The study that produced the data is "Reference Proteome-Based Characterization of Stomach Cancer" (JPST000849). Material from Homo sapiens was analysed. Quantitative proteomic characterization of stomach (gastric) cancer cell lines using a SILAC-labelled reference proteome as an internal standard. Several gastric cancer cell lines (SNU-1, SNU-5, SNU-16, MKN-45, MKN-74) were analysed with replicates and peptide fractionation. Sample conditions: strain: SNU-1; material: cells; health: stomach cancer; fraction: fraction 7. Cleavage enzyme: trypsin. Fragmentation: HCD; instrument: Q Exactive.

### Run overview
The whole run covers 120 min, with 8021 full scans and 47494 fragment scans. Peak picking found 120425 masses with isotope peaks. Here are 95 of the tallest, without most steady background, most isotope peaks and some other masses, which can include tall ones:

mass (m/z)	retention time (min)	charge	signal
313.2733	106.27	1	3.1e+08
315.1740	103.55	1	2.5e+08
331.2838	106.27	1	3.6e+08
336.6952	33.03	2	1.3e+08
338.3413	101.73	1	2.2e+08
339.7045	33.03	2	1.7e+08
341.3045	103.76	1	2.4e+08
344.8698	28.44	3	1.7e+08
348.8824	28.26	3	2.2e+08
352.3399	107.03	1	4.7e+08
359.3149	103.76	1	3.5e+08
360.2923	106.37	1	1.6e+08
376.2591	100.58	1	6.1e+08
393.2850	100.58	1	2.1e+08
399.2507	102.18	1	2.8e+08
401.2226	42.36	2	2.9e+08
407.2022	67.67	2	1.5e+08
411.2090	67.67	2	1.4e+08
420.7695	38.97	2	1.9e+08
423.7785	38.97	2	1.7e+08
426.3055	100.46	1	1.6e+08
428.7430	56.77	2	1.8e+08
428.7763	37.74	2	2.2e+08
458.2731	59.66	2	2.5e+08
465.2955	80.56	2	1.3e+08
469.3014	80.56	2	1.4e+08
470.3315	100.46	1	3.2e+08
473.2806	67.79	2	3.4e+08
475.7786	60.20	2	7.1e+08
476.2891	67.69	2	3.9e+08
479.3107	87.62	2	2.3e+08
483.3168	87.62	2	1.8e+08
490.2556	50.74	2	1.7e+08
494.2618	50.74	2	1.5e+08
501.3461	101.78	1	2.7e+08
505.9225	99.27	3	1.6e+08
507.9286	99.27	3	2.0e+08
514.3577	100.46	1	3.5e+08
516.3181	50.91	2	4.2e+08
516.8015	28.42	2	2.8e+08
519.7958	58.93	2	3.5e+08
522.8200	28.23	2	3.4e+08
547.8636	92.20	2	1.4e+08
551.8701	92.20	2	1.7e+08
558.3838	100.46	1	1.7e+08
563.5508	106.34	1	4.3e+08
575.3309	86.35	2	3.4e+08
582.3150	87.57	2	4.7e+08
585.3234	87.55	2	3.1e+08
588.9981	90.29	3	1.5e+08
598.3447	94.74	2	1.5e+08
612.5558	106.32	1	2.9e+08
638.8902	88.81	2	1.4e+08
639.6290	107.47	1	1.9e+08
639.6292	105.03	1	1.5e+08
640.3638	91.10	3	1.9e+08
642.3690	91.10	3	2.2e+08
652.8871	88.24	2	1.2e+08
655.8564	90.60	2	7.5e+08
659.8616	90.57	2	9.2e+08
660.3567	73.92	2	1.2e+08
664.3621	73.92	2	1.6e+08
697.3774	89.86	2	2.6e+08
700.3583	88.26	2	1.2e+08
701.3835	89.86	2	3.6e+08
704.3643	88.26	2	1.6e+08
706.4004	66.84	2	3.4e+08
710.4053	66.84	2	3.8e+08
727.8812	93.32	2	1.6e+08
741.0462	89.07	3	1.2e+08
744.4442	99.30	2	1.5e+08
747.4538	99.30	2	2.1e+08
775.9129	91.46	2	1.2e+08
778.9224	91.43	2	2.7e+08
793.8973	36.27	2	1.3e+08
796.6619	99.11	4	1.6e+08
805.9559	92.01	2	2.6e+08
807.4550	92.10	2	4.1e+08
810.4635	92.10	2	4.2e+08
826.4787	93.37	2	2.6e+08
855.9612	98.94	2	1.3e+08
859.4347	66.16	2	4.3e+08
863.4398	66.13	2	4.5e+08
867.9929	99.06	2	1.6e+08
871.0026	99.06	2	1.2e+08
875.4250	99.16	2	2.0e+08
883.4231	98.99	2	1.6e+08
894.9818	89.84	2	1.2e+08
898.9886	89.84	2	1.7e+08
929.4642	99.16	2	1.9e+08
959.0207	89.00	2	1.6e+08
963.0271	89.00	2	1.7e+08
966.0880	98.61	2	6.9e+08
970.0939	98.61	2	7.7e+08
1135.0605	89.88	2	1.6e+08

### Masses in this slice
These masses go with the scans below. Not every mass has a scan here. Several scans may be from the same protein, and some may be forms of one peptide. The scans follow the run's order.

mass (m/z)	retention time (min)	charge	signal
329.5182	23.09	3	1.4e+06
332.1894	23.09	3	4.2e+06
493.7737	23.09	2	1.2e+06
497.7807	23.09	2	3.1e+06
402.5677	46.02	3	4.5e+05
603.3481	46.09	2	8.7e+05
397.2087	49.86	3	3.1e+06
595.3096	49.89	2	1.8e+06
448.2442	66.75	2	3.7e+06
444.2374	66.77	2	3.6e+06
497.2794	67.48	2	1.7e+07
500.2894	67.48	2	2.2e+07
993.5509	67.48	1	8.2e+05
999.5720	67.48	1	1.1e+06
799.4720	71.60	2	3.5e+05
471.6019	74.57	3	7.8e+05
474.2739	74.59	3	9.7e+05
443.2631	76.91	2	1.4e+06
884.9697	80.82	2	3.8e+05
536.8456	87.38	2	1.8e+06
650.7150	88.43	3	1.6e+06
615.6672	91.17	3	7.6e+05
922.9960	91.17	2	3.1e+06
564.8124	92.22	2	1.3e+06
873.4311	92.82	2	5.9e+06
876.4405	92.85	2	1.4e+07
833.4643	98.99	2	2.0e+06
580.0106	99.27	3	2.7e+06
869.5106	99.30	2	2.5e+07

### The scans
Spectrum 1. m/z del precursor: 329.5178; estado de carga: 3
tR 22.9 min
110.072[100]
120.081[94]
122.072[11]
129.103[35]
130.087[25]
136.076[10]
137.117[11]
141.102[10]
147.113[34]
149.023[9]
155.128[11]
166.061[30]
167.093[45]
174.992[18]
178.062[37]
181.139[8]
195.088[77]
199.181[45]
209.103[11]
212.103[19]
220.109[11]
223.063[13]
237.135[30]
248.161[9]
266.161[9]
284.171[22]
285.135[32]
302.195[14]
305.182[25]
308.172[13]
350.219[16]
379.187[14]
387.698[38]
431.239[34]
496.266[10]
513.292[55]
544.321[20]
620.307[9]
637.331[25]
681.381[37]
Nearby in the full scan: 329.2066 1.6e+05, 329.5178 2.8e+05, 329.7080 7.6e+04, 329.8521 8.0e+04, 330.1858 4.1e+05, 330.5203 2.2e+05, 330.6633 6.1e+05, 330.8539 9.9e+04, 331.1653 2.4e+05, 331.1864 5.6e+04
Interpreted peaks: 147.113 (y1), 248.161 (y2), 305.182 (y3), 637.331 (y6), 387.698 (y7(2+)), 350.219 (b3), 129.103 (y1-H2O), 130.087 (y1-NH3), 620.307 (y6-NH3), 379.187 (y7-NH3(2+)), 308.172 (int(VHA)), 110.072 (imm H), 120.081 (imm F)
Candidates, best first: {"LVHANFGTK": 0.98}
Protein: Transferrin receptor protein 1 (TFRC, P02786)

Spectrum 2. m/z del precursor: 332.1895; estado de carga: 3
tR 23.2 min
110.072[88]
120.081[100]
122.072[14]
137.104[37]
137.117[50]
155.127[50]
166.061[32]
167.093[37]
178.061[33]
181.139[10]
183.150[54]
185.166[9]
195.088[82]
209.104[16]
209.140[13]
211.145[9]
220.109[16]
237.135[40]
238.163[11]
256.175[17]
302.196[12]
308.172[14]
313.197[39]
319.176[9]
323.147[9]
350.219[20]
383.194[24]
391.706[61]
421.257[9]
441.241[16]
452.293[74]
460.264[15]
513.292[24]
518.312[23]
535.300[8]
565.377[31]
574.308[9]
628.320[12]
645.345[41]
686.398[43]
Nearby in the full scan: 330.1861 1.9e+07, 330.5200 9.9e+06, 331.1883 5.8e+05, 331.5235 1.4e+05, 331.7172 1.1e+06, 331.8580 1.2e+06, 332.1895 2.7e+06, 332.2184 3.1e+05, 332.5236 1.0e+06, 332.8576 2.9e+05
Against scan 1, this peptide measures about 8.02 Da heavier. The peaks in common include scan 1's b3. Shifted by that mass, divided by the ion's charge: that scan's y1 to 155.127, y2 to 256.175, y3 to 313.197, y6 to 645.345, y7(2+) to 391.706.
Interpreted peaks: 155.127 (y1), 256.175 (y2), 313.197 (y3), 460.264 (y4), 574.308 (y5), 645.345 (y6), 391.706 (y7(2+)), 441.241 (y8(2+)), 350.219 (b3), 421.257 (b4), 535.300 (b5), 137.117 (y1-H2O), 238.163 (y2-H2O), 628.320 (y6-NH3), 383.194 (y7-NH3(2+)), 185.166 (a2), 209.104 (int(HA)), 209.140 (int(VH-CO)), 237.135 (int(VH)), 308.172 (int(VHA)), 323.147 (int(HAN)), 110.072 (imm H), 120.081 (imm F)
Candidates, best first: {"LVHANFGTK[+8.0142]": 0.99}
Protein: Transferrin receptor protein 1 (TFRC, P02786)

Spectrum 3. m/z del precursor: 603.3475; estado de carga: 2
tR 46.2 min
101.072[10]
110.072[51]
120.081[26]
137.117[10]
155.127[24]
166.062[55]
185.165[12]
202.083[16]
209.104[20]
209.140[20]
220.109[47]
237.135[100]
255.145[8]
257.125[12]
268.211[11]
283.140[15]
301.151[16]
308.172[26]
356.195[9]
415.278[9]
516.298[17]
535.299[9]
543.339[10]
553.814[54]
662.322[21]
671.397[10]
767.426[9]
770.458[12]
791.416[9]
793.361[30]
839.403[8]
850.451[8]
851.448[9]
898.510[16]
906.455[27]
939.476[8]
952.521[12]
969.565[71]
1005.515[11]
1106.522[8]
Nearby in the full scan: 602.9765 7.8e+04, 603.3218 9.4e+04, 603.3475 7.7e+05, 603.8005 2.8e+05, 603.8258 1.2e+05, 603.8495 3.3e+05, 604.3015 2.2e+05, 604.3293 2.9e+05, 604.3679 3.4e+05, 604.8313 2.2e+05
Interpreted peaks: 155.127 (y1), 268.211 (y2), 415.278 (y3), 543.339 (y4), 671.397 (y5), 770.458 (y6), 969.565 (y8), 553.814 (y9(2+)), 237.135 (b2), 308.172 (b3), 535.299 (b5), 791.416 (b7), 137.117 (y1-H2O), 209.140 (a2), 209.104 (int(HA)), 257.125 (int(QQ)), 356.195 (int(QVQ)), 101.072 (imm Q), 110.072 (imm H), 120.081 (imm F)
Candidates, best first: {"VHAQVQQFLK[+8.0142]": 0.99}
Protein: WASH complex subunit 5 (WASHC5, Q12768)

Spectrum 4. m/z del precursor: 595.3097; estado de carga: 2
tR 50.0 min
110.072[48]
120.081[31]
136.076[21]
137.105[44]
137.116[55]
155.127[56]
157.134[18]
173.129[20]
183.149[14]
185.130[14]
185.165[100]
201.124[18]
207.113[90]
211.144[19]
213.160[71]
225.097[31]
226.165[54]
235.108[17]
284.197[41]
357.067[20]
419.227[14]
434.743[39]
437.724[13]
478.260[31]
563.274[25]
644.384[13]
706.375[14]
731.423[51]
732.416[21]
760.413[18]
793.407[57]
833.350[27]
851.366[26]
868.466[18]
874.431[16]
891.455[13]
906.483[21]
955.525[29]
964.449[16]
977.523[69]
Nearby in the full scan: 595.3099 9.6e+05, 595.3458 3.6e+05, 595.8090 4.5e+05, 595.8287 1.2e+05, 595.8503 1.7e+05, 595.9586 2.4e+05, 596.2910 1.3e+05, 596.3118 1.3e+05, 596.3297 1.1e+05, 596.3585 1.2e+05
Interpreted peaks: 155.127 (y1), 226.165 (y2), 644.384 (y6), 731.423 (y7), 868.466 (y8), 434.743 (y8(2+)), 955.525 (y9), 478.260 (y9(2+)), 235.108 (b2), 851.366 (b8), 964.449 (b9), 137.116 (y1-H2O), 833.350 (b8-H2O), 207.113 (a2), 157.134 (int(AL-CO)), 185.130 (int(AL)), 225.097 (int(SH)), 419.227 (int(FSAL)), 110.072 (imm H), 120.081 (imm F)
Candidates, best first: {"SFSHSFSALAK[+8.0142]": 0.99}
Protein: Nuclear cap-binding protein subunit 1 (NCBP1, Q09161)

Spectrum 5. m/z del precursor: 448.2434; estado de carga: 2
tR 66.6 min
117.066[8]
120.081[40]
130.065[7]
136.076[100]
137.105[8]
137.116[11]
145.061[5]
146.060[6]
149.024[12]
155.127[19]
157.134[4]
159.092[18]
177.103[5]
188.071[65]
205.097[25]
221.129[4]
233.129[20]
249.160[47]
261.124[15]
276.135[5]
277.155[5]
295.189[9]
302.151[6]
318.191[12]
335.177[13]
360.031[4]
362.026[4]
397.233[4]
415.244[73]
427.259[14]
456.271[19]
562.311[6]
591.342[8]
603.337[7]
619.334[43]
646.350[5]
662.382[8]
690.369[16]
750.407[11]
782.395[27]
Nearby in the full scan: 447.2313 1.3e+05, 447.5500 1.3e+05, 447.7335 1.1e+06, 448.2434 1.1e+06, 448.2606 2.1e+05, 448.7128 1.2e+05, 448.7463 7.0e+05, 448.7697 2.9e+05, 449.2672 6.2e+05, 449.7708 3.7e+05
Interpreted peaks: 155.127 (y1), 318.191 (y2), 415.244 (y3), 562.311 (y4), 619.334 (y5), 782.395 (y6), 277.155 (b2), 137.116 (y1-H2O), 397.233 (y3-H2O), 249.160 (a2), 177.103 (int(GF-CO)), 205.097 (int(GF)), 233.129 (int(PY-CO)), 261.124 (int(PY)), 302.151 (int(GFP)), 120.081 (imm F), 136.076 (imm Y)
Candidates, best first: {"LYGFPYK[+8.0142]": 0.99}
Protein: Cytoplasmic dynein 1 light intermediate chain 1 (DYNC1LI1, Q9Y6G9)

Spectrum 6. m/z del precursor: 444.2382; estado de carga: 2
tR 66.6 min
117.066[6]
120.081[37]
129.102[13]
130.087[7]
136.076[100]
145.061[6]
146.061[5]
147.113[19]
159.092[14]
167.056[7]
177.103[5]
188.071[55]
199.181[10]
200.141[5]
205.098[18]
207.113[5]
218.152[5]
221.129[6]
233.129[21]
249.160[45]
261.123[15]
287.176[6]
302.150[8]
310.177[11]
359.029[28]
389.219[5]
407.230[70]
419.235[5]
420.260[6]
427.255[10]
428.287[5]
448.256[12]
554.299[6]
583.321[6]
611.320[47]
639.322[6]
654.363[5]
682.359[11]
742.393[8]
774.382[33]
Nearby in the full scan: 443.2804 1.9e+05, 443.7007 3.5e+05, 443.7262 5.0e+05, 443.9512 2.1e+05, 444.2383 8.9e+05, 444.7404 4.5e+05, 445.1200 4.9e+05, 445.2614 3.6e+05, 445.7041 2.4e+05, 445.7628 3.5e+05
Compared with scan 5, the neutral mass is about 8.01 Da lighter. Moved by the same mass: that scan's y1 to 147.113, y2 to 310.177, y3 to 407.230, y4 to 554.299, y5 to 611.320.
Interpreted peaks: 147.113 (y1), 310.177 (y2), 407.230 (y3), 554.299 (y4), 611.320 (y5), 774.382 (y6), 129.102 (y1-H2O), 130.087 (y1-NH3), 389.219 (y3-H2O), 249.160 (a2), 177.103 (int(GF-CO)), 205.098 (int(GF)), 233.129 (int(PY-CO)), 261.123 (int(PY)), 302.150 (int(GFP)), 120.081 (imm F), 136.076 (imm Y)
Candidates, best first: {"LYGFPYK": 0.99}
Protein: Cytoplasmic dynein 1 light intermediate chain 1 (DYNC1LI1, Q9Y6G9)

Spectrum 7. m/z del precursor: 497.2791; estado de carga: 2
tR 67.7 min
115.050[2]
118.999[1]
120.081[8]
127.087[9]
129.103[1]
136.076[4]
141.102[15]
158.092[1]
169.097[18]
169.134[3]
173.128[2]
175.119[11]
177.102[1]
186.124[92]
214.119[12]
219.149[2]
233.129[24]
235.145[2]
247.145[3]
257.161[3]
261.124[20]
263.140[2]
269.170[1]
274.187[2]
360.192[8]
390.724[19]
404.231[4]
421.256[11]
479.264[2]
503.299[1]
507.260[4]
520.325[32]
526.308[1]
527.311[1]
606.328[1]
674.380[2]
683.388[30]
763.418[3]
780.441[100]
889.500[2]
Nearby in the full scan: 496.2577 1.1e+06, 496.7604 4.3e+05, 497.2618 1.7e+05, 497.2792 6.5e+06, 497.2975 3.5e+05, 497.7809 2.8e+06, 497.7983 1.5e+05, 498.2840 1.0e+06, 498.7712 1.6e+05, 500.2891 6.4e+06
Interpreted peaks: 175.119 (y1), 274.187 (y2), 421.256 (y3), 520.325 (y4), 683.388 (y5), 780.441 (y6), 390.724 (y6(2+)), 214.119 (b2), 158.092 (y1-NH3), 257.161 (y2-NH3), 404.231 (y3-NH3), 503.299 (y4-NH3), 763.418 (y6-NH3), 186.124 (a2), 219.149 (int(VF-CO)), 233.129 (int(PY-CO)), 235.145 (int(YV-CO)), 247.145 (int(VF)), 261.124 (int(PY)), 263.140 (int(YV)), 360.192 (int(VPY)), 507.260 (int(PYVF)), 606.328 (int(PYVFV)), 120.081 (imm F), 136.076 (imm Y)
Candidates, best first: {"NVPYVFVR": 0.99}
Protein: NHP2-like protein 1 (SNU13, P55769)

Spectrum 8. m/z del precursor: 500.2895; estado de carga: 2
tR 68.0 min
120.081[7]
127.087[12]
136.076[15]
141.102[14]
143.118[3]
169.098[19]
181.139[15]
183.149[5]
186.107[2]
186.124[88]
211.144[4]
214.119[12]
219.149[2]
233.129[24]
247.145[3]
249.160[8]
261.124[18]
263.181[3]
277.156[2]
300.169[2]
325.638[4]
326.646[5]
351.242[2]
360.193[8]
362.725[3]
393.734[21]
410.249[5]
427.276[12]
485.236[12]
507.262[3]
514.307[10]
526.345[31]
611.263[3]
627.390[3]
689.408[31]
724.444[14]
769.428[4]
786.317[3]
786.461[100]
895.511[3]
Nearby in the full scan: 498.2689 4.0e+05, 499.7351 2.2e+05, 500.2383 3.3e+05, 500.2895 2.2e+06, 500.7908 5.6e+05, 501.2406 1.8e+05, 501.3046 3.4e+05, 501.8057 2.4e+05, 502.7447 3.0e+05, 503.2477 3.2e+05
Compared with scan 7, the neutral mass is about 6.02 Da heavier. The peaks in common include that scan's b2. Shifted by that mass: that scan's y1 to 181.139, y3 to 427.276, y4 to 526.345, y5 to 689.408, y6 to 786.461.
Interpreted peaks: 181.139 (y1), 427.276 (y3), 526.345 (y4), 689.408 (y5), 786.461 (y6), 393.734 (y6(2+)), 214.119 (b2), 263.181 (y2-NH3), 410.249 (y3-NH3), 769.428 (y6-NH3), 186.124 (a2), 219.149 (int(VF-CO)), 233.129 (int(PY-CO)), 247.145 (int(VF)), 261.124 (int(PY)), 360.193 (int(VPY)), 507.262 (int(PYVF)), 120.081 (imm F), 136.076 (imm Y)
Candidates, best first: {"NVPYVFVR[+6.0201]": 0.99}
Protein: NHP2-like protein 1 (SNU13, P55769)

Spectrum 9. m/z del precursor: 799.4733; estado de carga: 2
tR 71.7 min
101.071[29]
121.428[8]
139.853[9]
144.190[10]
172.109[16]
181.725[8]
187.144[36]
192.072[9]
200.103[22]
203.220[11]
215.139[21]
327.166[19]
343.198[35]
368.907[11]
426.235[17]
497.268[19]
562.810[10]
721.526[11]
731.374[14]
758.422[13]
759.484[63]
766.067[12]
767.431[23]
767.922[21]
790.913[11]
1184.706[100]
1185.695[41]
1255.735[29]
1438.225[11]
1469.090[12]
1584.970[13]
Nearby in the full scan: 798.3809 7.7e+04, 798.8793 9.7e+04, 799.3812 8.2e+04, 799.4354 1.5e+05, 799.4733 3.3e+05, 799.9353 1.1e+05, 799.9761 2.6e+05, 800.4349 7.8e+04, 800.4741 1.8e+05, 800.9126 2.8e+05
Interpreted peaks: 759.484 (y7), 1184.706 (y11), 1255.735 (y12), 215.139 (b2), 343.198 (b3), 187.144 (a2), 172.109 (int(QA-CO)), 200.103 (int(QA)), 327.166 (int(PTQ)), 426.235 (int(PTQV)), 101.071 (imm Q)
Candidates, best first: {"TIQAPTQVPVVVSPR[+6.0201]": 0.85}
Protein: ETS-related transcription factor Elf-1 (ELF1, P32519)

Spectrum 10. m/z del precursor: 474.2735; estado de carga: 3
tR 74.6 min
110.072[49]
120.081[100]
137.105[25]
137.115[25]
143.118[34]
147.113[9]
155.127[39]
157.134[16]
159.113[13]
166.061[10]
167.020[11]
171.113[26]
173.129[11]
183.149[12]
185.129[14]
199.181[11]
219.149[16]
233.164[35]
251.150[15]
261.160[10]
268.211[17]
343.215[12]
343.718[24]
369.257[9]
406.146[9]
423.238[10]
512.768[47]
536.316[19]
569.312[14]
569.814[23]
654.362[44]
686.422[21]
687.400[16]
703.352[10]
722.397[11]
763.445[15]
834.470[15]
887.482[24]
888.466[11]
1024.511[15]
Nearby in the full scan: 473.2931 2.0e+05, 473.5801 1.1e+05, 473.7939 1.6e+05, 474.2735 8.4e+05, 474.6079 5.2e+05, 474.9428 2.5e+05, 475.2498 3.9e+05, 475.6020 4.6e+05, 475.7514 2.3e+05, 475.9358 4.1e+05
Interpreted peaks: 155.127 (y1), 268.211 (y2), 369.257 (y3), 512.768 (y8(2+)), 569.312 (y9(2+)), 654.362 (y11(2+)), 171.113 (b2), 137.115 (y1-H2O), 143.118 (a2), 251.150 (int(LH)), 110.072 (imm H), 120.081 (imm F)
Candidates, best first: {"IGILHENFQTLK[+8.0142]": 0.99}
Protein: Cytoplasmic dynein 1 light intermediate chain 1 (DYNC1LI1, Q9Y6G9)

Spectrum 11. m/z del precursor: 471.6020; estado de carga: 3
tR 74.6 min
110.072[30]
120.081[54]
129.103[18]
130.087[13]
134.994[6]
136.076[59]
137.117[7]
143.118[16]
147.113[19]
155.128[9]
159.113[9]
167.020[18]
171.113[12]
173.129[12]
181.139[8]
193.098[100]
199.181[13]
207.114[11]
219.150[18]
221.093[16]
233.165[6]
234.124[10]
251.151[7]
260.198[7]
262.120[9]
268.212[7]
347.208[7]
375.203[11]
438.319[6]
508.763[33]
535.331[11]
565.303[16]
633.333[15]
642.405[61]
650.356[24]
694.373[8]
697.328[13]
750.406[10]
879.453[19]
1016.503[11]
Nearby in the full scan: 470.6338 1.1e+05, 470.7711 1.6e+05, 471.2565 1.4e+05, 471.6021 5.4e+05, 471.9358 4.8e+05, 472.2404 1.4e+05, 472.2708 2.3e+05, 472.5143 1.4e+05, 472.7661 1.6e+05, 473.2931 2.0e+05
Relative to scan 10, the neutral mass is about 8.01 Da lighter. The peaks in common include that scan's b2. Shifted by that mass, divided by the ion's charge: scan 10's y1 to 147.113, y2 to 260.198, y8(2+) to 508.763, y9(2+) to 565.303, y11(2+) to 650.356.
Interpreted peaks: 147.113 (y1), 260.198 (y2), 750.406 (y6), 879.453 (y7), 1016.503 (y8), 508.763 (y8(2+)), 565.303 (y9(2+)), 650.356 (y11(2+)), 171.113 (b2), 129.103 (y1-H2O), 130.087 (y1-NH3), 143.118 (a2), 110.072 (imm H), 120.081 (imm F)
Candidates, best first: {"IGILHENFQTLK": 0.99}
Protein: Cytoplasmic dynein 1 light intermediate chain 1 (DYNC1LI1, Q9Y6G9)

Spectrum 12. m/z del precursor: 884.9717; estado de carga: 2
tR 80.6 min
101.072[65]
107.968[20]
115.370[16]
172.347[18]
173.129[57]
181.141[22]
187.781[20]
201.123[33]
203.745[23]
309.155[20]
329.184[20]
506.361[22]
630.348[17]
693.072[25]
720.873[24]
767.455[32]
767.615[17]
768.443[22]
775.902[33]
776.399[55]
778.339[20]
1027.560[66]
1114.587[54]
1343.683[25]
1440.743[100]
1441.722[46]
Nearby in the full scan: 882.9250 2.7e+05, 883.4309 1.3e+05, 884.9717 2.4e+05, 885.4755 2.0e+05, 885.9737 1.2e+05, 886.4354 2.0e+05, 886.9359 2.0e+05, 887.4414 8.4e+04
Interpreted peaks: 181.141 (y1), 767.455 (y6), 1027.560 (y8), 1114.587 (y9), 1343.683 (y11), 1440.743 (y12), 720.873 (y12(2+)), 201.123 (b2), 329.184 (b3), 1441.722 (b13), 775.902 (y13-H2O(2+)), 776.399 (y13-NH3(2+)), 173.129 (a2), 101.072 (imm Q)
Candidates, best first: {"TVQPTQSPYPTQLFR[+6.0201]": 0.99}
Protein: ETS-related transcription factor Elf-1 (ELF1, P32519)

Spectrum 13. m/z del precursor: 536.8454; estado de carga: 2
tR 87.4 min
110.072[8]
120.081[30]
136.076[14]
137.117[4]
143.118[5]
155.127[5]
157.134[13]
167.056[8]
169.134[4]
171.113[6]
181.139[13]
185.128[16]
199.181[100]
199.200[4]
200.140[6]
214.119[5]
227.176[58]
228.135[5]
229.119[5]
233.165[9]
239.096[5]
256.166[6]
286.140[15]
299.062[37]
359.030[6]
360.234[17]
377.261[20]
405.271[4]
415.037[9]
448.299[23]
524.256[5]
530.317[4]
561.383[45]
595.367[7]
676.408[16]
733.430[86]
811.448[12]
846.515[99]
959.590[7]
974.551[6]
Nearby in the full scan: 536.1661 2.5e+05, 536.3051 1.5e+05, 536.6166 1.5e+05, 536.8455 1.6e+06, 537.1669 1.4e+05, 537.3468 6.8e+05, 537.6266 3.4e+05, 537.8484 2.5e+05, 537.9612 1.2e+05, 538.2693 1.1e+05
Interpreted peaks: 181.139 (y1), 377.261 (y3), 448.299 (y4), 561.383 (y5), 676.408 (y6), 733.430 (y7), 846.515 (y8), 959.590 (y9), 227.176 (b2), 360.234 (y3-NH3), 199.181 (a2), 143.118 (int(LG-CO)), 157.134 (int(LA-CO)), 171.113 (int(LG)), 185.128 (int(LA)), 229.119 (int(DL)), 286.140 (int(LGD))
Candidates, best first: {"LLLGDLAPVR[+6.0201]": 0.99}
Protein: ATP-binding cassette sub-family F member 3 (ABCF3, Q9NUQ8)

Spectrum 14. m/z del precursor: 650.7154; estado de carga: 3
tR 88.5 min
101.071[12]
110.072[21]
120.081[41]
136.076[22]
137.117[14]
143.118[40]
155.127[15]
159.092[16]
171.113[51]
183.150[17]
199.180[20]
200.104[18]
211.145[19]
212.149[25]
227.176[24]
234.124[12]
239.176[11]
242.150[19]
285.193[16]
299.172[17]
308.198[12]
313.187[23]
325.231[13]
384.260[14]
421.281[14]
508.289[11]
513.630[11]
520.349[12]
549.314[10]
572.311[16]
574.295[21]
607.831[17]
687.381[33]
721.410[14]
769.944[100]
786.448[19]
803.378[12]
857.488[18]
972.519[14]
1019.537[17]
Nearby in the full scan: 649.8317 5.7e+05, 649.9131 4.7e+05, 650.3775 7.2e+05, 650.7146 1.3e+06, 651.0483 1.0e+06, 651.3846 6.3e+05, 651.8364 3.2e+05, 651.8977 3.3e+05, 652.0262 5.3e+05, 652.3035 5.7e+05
Interpreted peaks: 155.127 (y1), 212.149 (y2), 325.231 (y3), 1019.537 (y10), 769.944 (y15(2+)), 171.113 (b2), 242.150 (b3), 299.172 (b4), 137.117 (y1-H2O), 607.831 (y12-NH3(2+)), 143.118 (a2), 183.150 (int(LP-CO)), 199.180 (int(IL-CO)), 200.104 (int(AQ)), 211.145 (int(LP)), 227.176 (int(IL)), 308.198 (int(LPP)), 313.187 (int(QAL)), 421.281 (int(LPPI)), 520.349 (int(PPILV)), 101.071 (imm Q), 110.072 (imm H)
Candidates, best first: {"VAAGLPPILVHTDAAQALGK[+8.0142]": 0.90}
Protein: Selenocysteine lyase (SCLY, Q96I15)

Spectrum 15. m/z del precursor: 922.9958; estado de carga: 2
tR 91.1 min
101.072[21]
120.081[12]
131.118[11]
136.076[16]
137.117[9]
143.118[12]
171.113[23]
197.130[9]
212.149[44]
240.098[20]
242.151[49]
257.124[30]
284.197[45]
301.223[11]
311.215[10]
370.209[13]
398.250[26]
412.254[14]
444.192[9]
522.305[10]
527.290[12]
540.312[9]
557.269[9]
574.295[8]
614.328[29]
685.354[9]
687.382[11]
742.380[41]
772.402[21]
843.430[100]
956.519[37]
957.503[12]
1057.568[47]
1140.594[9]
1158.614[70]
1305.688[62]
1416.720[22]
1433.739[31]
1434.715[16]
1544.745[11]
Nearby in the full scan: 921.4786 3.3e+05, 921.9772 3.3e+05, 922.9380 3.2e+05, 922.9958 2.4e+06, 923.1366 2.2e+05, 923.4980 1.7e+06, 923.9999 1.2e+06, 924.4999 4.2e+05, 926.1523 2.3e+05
Interpreted peaks: 212.149 (y2), 311.215 (y3), 398.250 (y4), 527.290 (y5), 614.328 (y6), 685.354 (y7), 742.380 (y8), 843.430 (y9), 956.519 (y10), 1057.568 (y11), 1158.614 (y12), 1305.688 (y13), 1433.739 (y14), 171.113 (b2), 284.197 (b3), 412.254 (b4), 540.312 (b5), 687.382 (b6), 137.117 (y1-H2O), 1140.594 (y12-H2O), 1416.720 (y14-NH3), 1544.745 (y15-NH3), 772.402 (y15-H2O(2+)), 522.305 (b5-H2O), 143.118 (a2), 242.151 (int(IQ)), 257.124 (int(QQ)), 370.209 (int(IQQ)), 101.072 (imm Q), 120.081 (imm F)
Candidates, best first: {"GLIQQFTTITGASESVGK[+8.0142]": 0.99}
Protein: UBX domain-containing protein 7 (UBXN7, O94888)

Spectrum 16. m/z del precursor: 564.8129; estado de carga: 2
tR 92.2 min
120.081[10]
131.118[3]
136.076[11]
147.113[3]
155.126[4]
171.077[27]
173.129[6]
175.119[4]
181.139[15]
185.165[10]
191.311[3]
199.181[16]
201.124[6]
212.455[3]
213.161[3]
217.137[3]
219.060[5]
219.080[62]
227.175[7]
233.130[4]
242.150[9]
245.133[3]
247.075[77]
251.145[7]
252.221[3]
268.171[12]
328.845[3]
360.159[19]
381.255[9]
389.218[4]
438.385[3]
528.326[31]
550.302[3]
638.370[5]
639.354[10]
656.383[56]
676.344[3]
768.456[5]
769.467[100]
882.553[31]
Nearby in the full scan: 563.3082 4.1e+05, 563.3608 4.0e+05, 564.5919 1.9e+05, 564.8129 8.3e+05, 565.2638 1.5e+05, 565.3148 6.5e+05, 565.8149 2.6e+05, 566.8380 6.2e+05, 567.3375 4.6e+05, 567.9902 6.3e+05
Interpreted peaks: 181.139 (y1), 268.171 (y2), 381.255 (y3), 528.326 (y4), 656.383 (y5), 769.467 (y6), 882.553 (y7), 247.075 (b2), 360.159 (b3), 251.145 (y2-NH3), 638.370 (y5-H2O), 639.354 (y5-NH3), 219.080 (a2), 173.129 (int(IS-CO)), 199.181 (int(IL-CO)), 201.124 (int(IS)), 217.137 (int(MI-CO)), 227.175 (int(IL)), 242.150 (int(LQ)), 245.133 (int(MI)), 389.218 (int(LQF)), 120.081 (imm F)
Candidates, best first: {"DMILQFISR[+6.0201]": 0.99}
Protein: Dynamin-2 (DNM2, P50570)

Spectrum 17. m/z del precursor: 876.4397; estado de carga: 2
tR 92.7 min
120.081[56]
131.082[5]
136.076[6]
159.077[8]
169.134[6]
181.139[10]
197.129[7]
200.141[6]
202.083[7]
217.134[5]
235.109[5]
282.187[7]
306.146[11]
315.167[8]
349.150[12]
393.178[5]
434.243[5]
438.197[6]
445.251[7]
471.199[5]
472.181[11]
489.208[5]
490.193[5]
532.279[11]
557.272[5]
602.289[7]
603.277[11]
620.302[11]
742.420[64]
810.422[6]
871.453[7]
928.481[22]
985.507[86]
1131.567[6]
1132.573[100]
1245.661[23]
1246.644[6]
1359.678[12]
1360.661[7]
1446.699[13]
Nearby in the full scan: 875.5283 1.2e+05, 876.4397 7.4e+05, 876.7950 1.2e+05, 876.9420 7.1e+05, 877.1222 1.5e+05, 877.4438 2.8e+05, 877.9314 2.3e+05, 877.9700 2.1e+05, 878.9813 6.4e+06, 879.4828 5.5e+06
Interpreted peaks: 181.139 (y1), 282.187 (y2), 445.251 (y3), 532.279 (y4), 742.420 (y6), 871.453 (y7), 928.481 (y8), 985.507 (y9), 1132.573 (y10), 1245.661 (y11), 159.077 (b2), 306.146 (b3), 393.178 (b4), 620.302 (b6), 489.208 (b5-H2O), 490.193 (b5-NH3), 602.289 (b6-H2O), 603.277 (b6-NH3), 131.082 (a2), 202.083 (int(SN)), 235.109 (int(FS)), 315.167 (int(SNL)), 349.150 (int(FSN)), 120.081 (imm F), 136.076 (imm Y)
Candidates, best first: {"SAFSNLFGGEPLSYTR[+6.0201]": 0.99}
Protein: Transferrin receptor protein 1 (TFRC, P02786)

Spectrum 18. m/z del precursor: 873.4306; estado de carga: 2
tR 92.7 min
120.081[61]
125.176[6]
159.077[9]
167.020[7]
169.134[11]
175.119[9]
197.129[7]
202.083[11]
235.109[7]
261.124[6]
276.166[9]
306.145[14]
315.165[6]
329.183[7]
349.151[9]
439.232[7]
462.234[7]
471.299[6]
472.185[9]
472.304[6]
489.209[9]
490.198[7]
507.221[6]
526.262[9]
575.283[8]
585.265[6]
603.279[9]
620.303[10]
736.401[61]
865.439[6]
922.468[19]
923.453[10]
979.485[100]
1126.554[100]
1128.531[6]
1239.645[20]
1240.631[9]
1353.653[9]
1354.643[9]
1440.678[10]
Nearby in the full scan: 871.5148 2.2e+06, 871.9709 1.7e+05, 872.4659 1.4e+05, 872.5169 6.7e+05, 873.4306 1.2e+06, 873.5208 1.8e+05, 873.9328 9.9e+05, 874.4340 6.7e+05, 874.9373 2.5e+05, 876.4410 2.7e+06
Against scan 17, the neutral mass is about 6.02 Da lighter. Shared peaks include that scan's b2, b3 and b6. Shifted by that mass: that scan's y1 to 175.119, y2 to 276.166, y3 to 439.232, y4 to 526.262, y6 to 736.401.
Interpreted peaks: 175.119 (y1), 276.166 (y2), 439.232 (y3), 526.262 (y4), 736.401 (y6), 865.439 (y7), 922.468 (y8), 979.485 (y9), 1126.554 (y10), 1239.645 (y11), 159.077 (b2), 306.145 (b3), 507.221 (b5), 620.303 (b6), 489.209 (b5-H2O), 490.198 (b5-NH3), 603.279 (b6-NH3), 202.083 (int(SN)), 235.109 (int(FS)), 315.165 (int(SNL)), 349.151 (int(FSN)), 462.234 (int(FSNL)), 120.081 (imm F)
Candidates, best first: {"SAFSNLFGGEPLSYTR": 0.99}
Protein: Transferrin receptor protein 1 (TFRC, P02786)

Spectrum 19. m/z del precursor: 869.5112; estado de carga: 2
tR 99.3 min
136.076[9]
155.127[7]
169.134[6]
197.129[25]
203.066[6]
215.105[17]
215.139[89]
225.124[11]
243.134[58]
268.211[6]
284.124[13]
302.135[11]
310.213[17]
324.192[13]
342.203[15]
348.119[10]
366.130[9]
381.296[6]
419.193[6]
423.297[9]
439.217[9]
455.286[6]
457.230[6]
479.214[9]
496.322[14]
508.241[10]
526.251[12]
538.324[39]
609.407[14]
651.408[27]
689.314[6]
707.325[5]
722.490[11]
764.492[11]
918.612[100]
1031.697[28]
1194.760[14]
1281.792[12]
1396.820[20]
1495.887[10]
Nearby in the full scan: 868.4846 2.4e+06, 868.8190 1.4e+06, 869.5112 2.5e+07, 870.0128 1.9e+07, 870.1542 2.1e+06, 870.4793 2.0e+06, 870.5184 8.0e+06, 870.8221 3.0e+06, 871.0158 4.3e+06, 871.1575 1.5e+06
Interpreted peaks: 155.127 (y1), 268.211 (y2), 381.296 (y3), 496.322 (y4), 609.407 (y5), 722.490 (y6), 918.612 (y8), 1031.697 (y9), 1194.760 (y10), 1281.792 (y11), 1396.820 (y12), 1495.887 (y13), 243.134 (b2), 342.203 (b3), 457.230 (b4), 707.325 (b6), 225.124 (b2-H2O), 324.192 (b3-H2O), 439.217 (b4-H2O), 526.251 (b5-H2O), 689.314 (b6-H2O), 215.139 (a2), 169.134 (int(PV-CO)), 197.129 (int(PV)), 203.066 (int(DS)), 284.124 (int(VDS-H2O)), 302.135 (int(VDS)), 310.213 (int(LPV)), 348.119 (int(DSY-H2O)), 366.130 (int(DSY)), 423.297 (int(LPVI)), 455.286 (int(ILDI)), 479.214 (int(DSYL)), 538.324 (int(PVILD)), 651.408 (int(PVILDI)), 136.076 (imm Y)
Candidates, best first: {"EIVDSYLPVILDIIK[+8.0142]": 0.99}
Protein: Prosaposin (PSAP, P07602)

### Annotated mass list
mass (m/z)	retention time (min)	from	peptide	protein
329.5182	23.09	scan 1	LVHANFGTK	TFRC
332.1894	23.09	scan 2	LVHANFGTK[+8.0142]	TFRC
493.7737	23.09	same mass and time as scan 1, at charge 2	LVHANFGTK	TFRC
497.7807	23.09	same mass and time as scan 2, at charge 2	LVHANFGTK[+8.0142]	TFRC
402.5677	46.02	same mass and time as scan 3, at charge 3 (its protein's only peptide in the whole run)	VHAQVQQFLK[+8.0142]	WASHC5 (rests on one peptide)
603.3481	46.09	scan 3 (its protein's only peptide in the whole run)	VHAQVQQFLK[+8.0142]	WASHC5 (rests on one peptide)
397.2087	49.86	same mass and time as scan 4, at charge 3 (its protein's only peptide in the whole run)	SFSHSFSALAK[+8.0142]	NCBP1 (rests on one peptide)
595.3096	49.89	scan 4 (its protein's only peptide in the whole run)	SFSHSFSALAK[+8.0142]	NCBP1 (rests on one peptide)
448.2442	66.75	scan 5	LYGFPYK[+8.0142]	DYNC1LI1
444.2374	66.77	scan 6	LYGFPYK	DYNC1LI1
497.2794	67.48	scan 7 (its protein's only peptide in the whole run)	NVPYVFVR	SNU13 (rests on one peptide)
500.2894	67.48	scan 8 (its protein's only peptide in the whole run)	NVPYVFVR[+6.0201]	SNU13 (rests on one peptide)
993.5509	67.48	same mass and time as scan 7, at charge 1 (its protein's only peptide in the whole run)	NVPYVFVR	SNU13 (rests on one peptide)
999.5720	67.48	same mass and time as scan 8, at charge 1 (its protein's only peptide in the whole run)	NVPYVFVR[+6.0201]	SNU13 (rests on one peptide)
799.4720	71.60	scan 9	TIQAPTQVPVVVSPR[+6.0201]	ELF1
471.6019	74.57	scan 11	IGILHENFQTLK	DYNC1LI1
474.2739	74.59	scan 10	IGILHENFQTLK[+8.0142]	DYNC1LI1
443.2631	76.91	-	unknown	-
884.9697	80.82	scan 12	TVQPTQSPYPTQLFR[+6.0201]	ELF1
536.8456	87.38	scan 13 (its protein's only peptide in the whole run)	LLLGDLAPVR[+6.0201]	ABCF3 (rests on one peptide)
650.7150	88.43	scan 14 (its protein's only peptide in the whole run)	VAAGLPPILVHTDAAQALGK[+8.0142]	SCLY (rests on one peptide)
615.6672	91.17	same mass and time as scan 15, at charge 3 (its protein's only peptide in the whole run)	GLIQQFTTITGASESVGK[+8.0142]	UBXN7 (rests on one peptide)
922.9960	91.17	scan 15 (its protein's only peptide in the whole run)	GLIQQFTTITGASESVGK[+8.0142]	UBXN7 (rests on one peptide)
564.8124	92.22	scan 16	DMILQFISR[+6.0201]	DNM2
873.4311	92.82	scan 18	SAFSNLFGGEPLSYTR	TFRC
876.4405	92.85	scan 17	SAFSNLFGGEPLSYTR[+6.0201]	TFRC
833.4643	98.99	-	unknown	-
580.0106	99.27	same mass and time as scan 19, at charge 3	EIVDSYLPVILDIIK[+8.0142]	PSAP
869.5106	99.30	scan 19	EIVDSYLPVILDIIK[+8.0142]	PSAP

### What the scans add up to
- Scans 1, 2, 17 and 18: 2 peptides of Transferrin receptor protein 1 (TFRC, P02786). These scans cover residues 7-22 and 232-240 of its 760 residues.
- Scans 5, 6, 10 and 11: 2 peptides of Cytoplasmic dynein 1 light intermediate chain 1 (DYNC1LI1, Q9Y6G9). These scans cover residues 304-310 and 333-344 of its 523 residues.
- Scans 9 and 12: 2 peptides of ETS-related transcription factor Elf-1 (ELF1, P32519). These scans cover residues 370-384 and 420-434 of its 619 residues.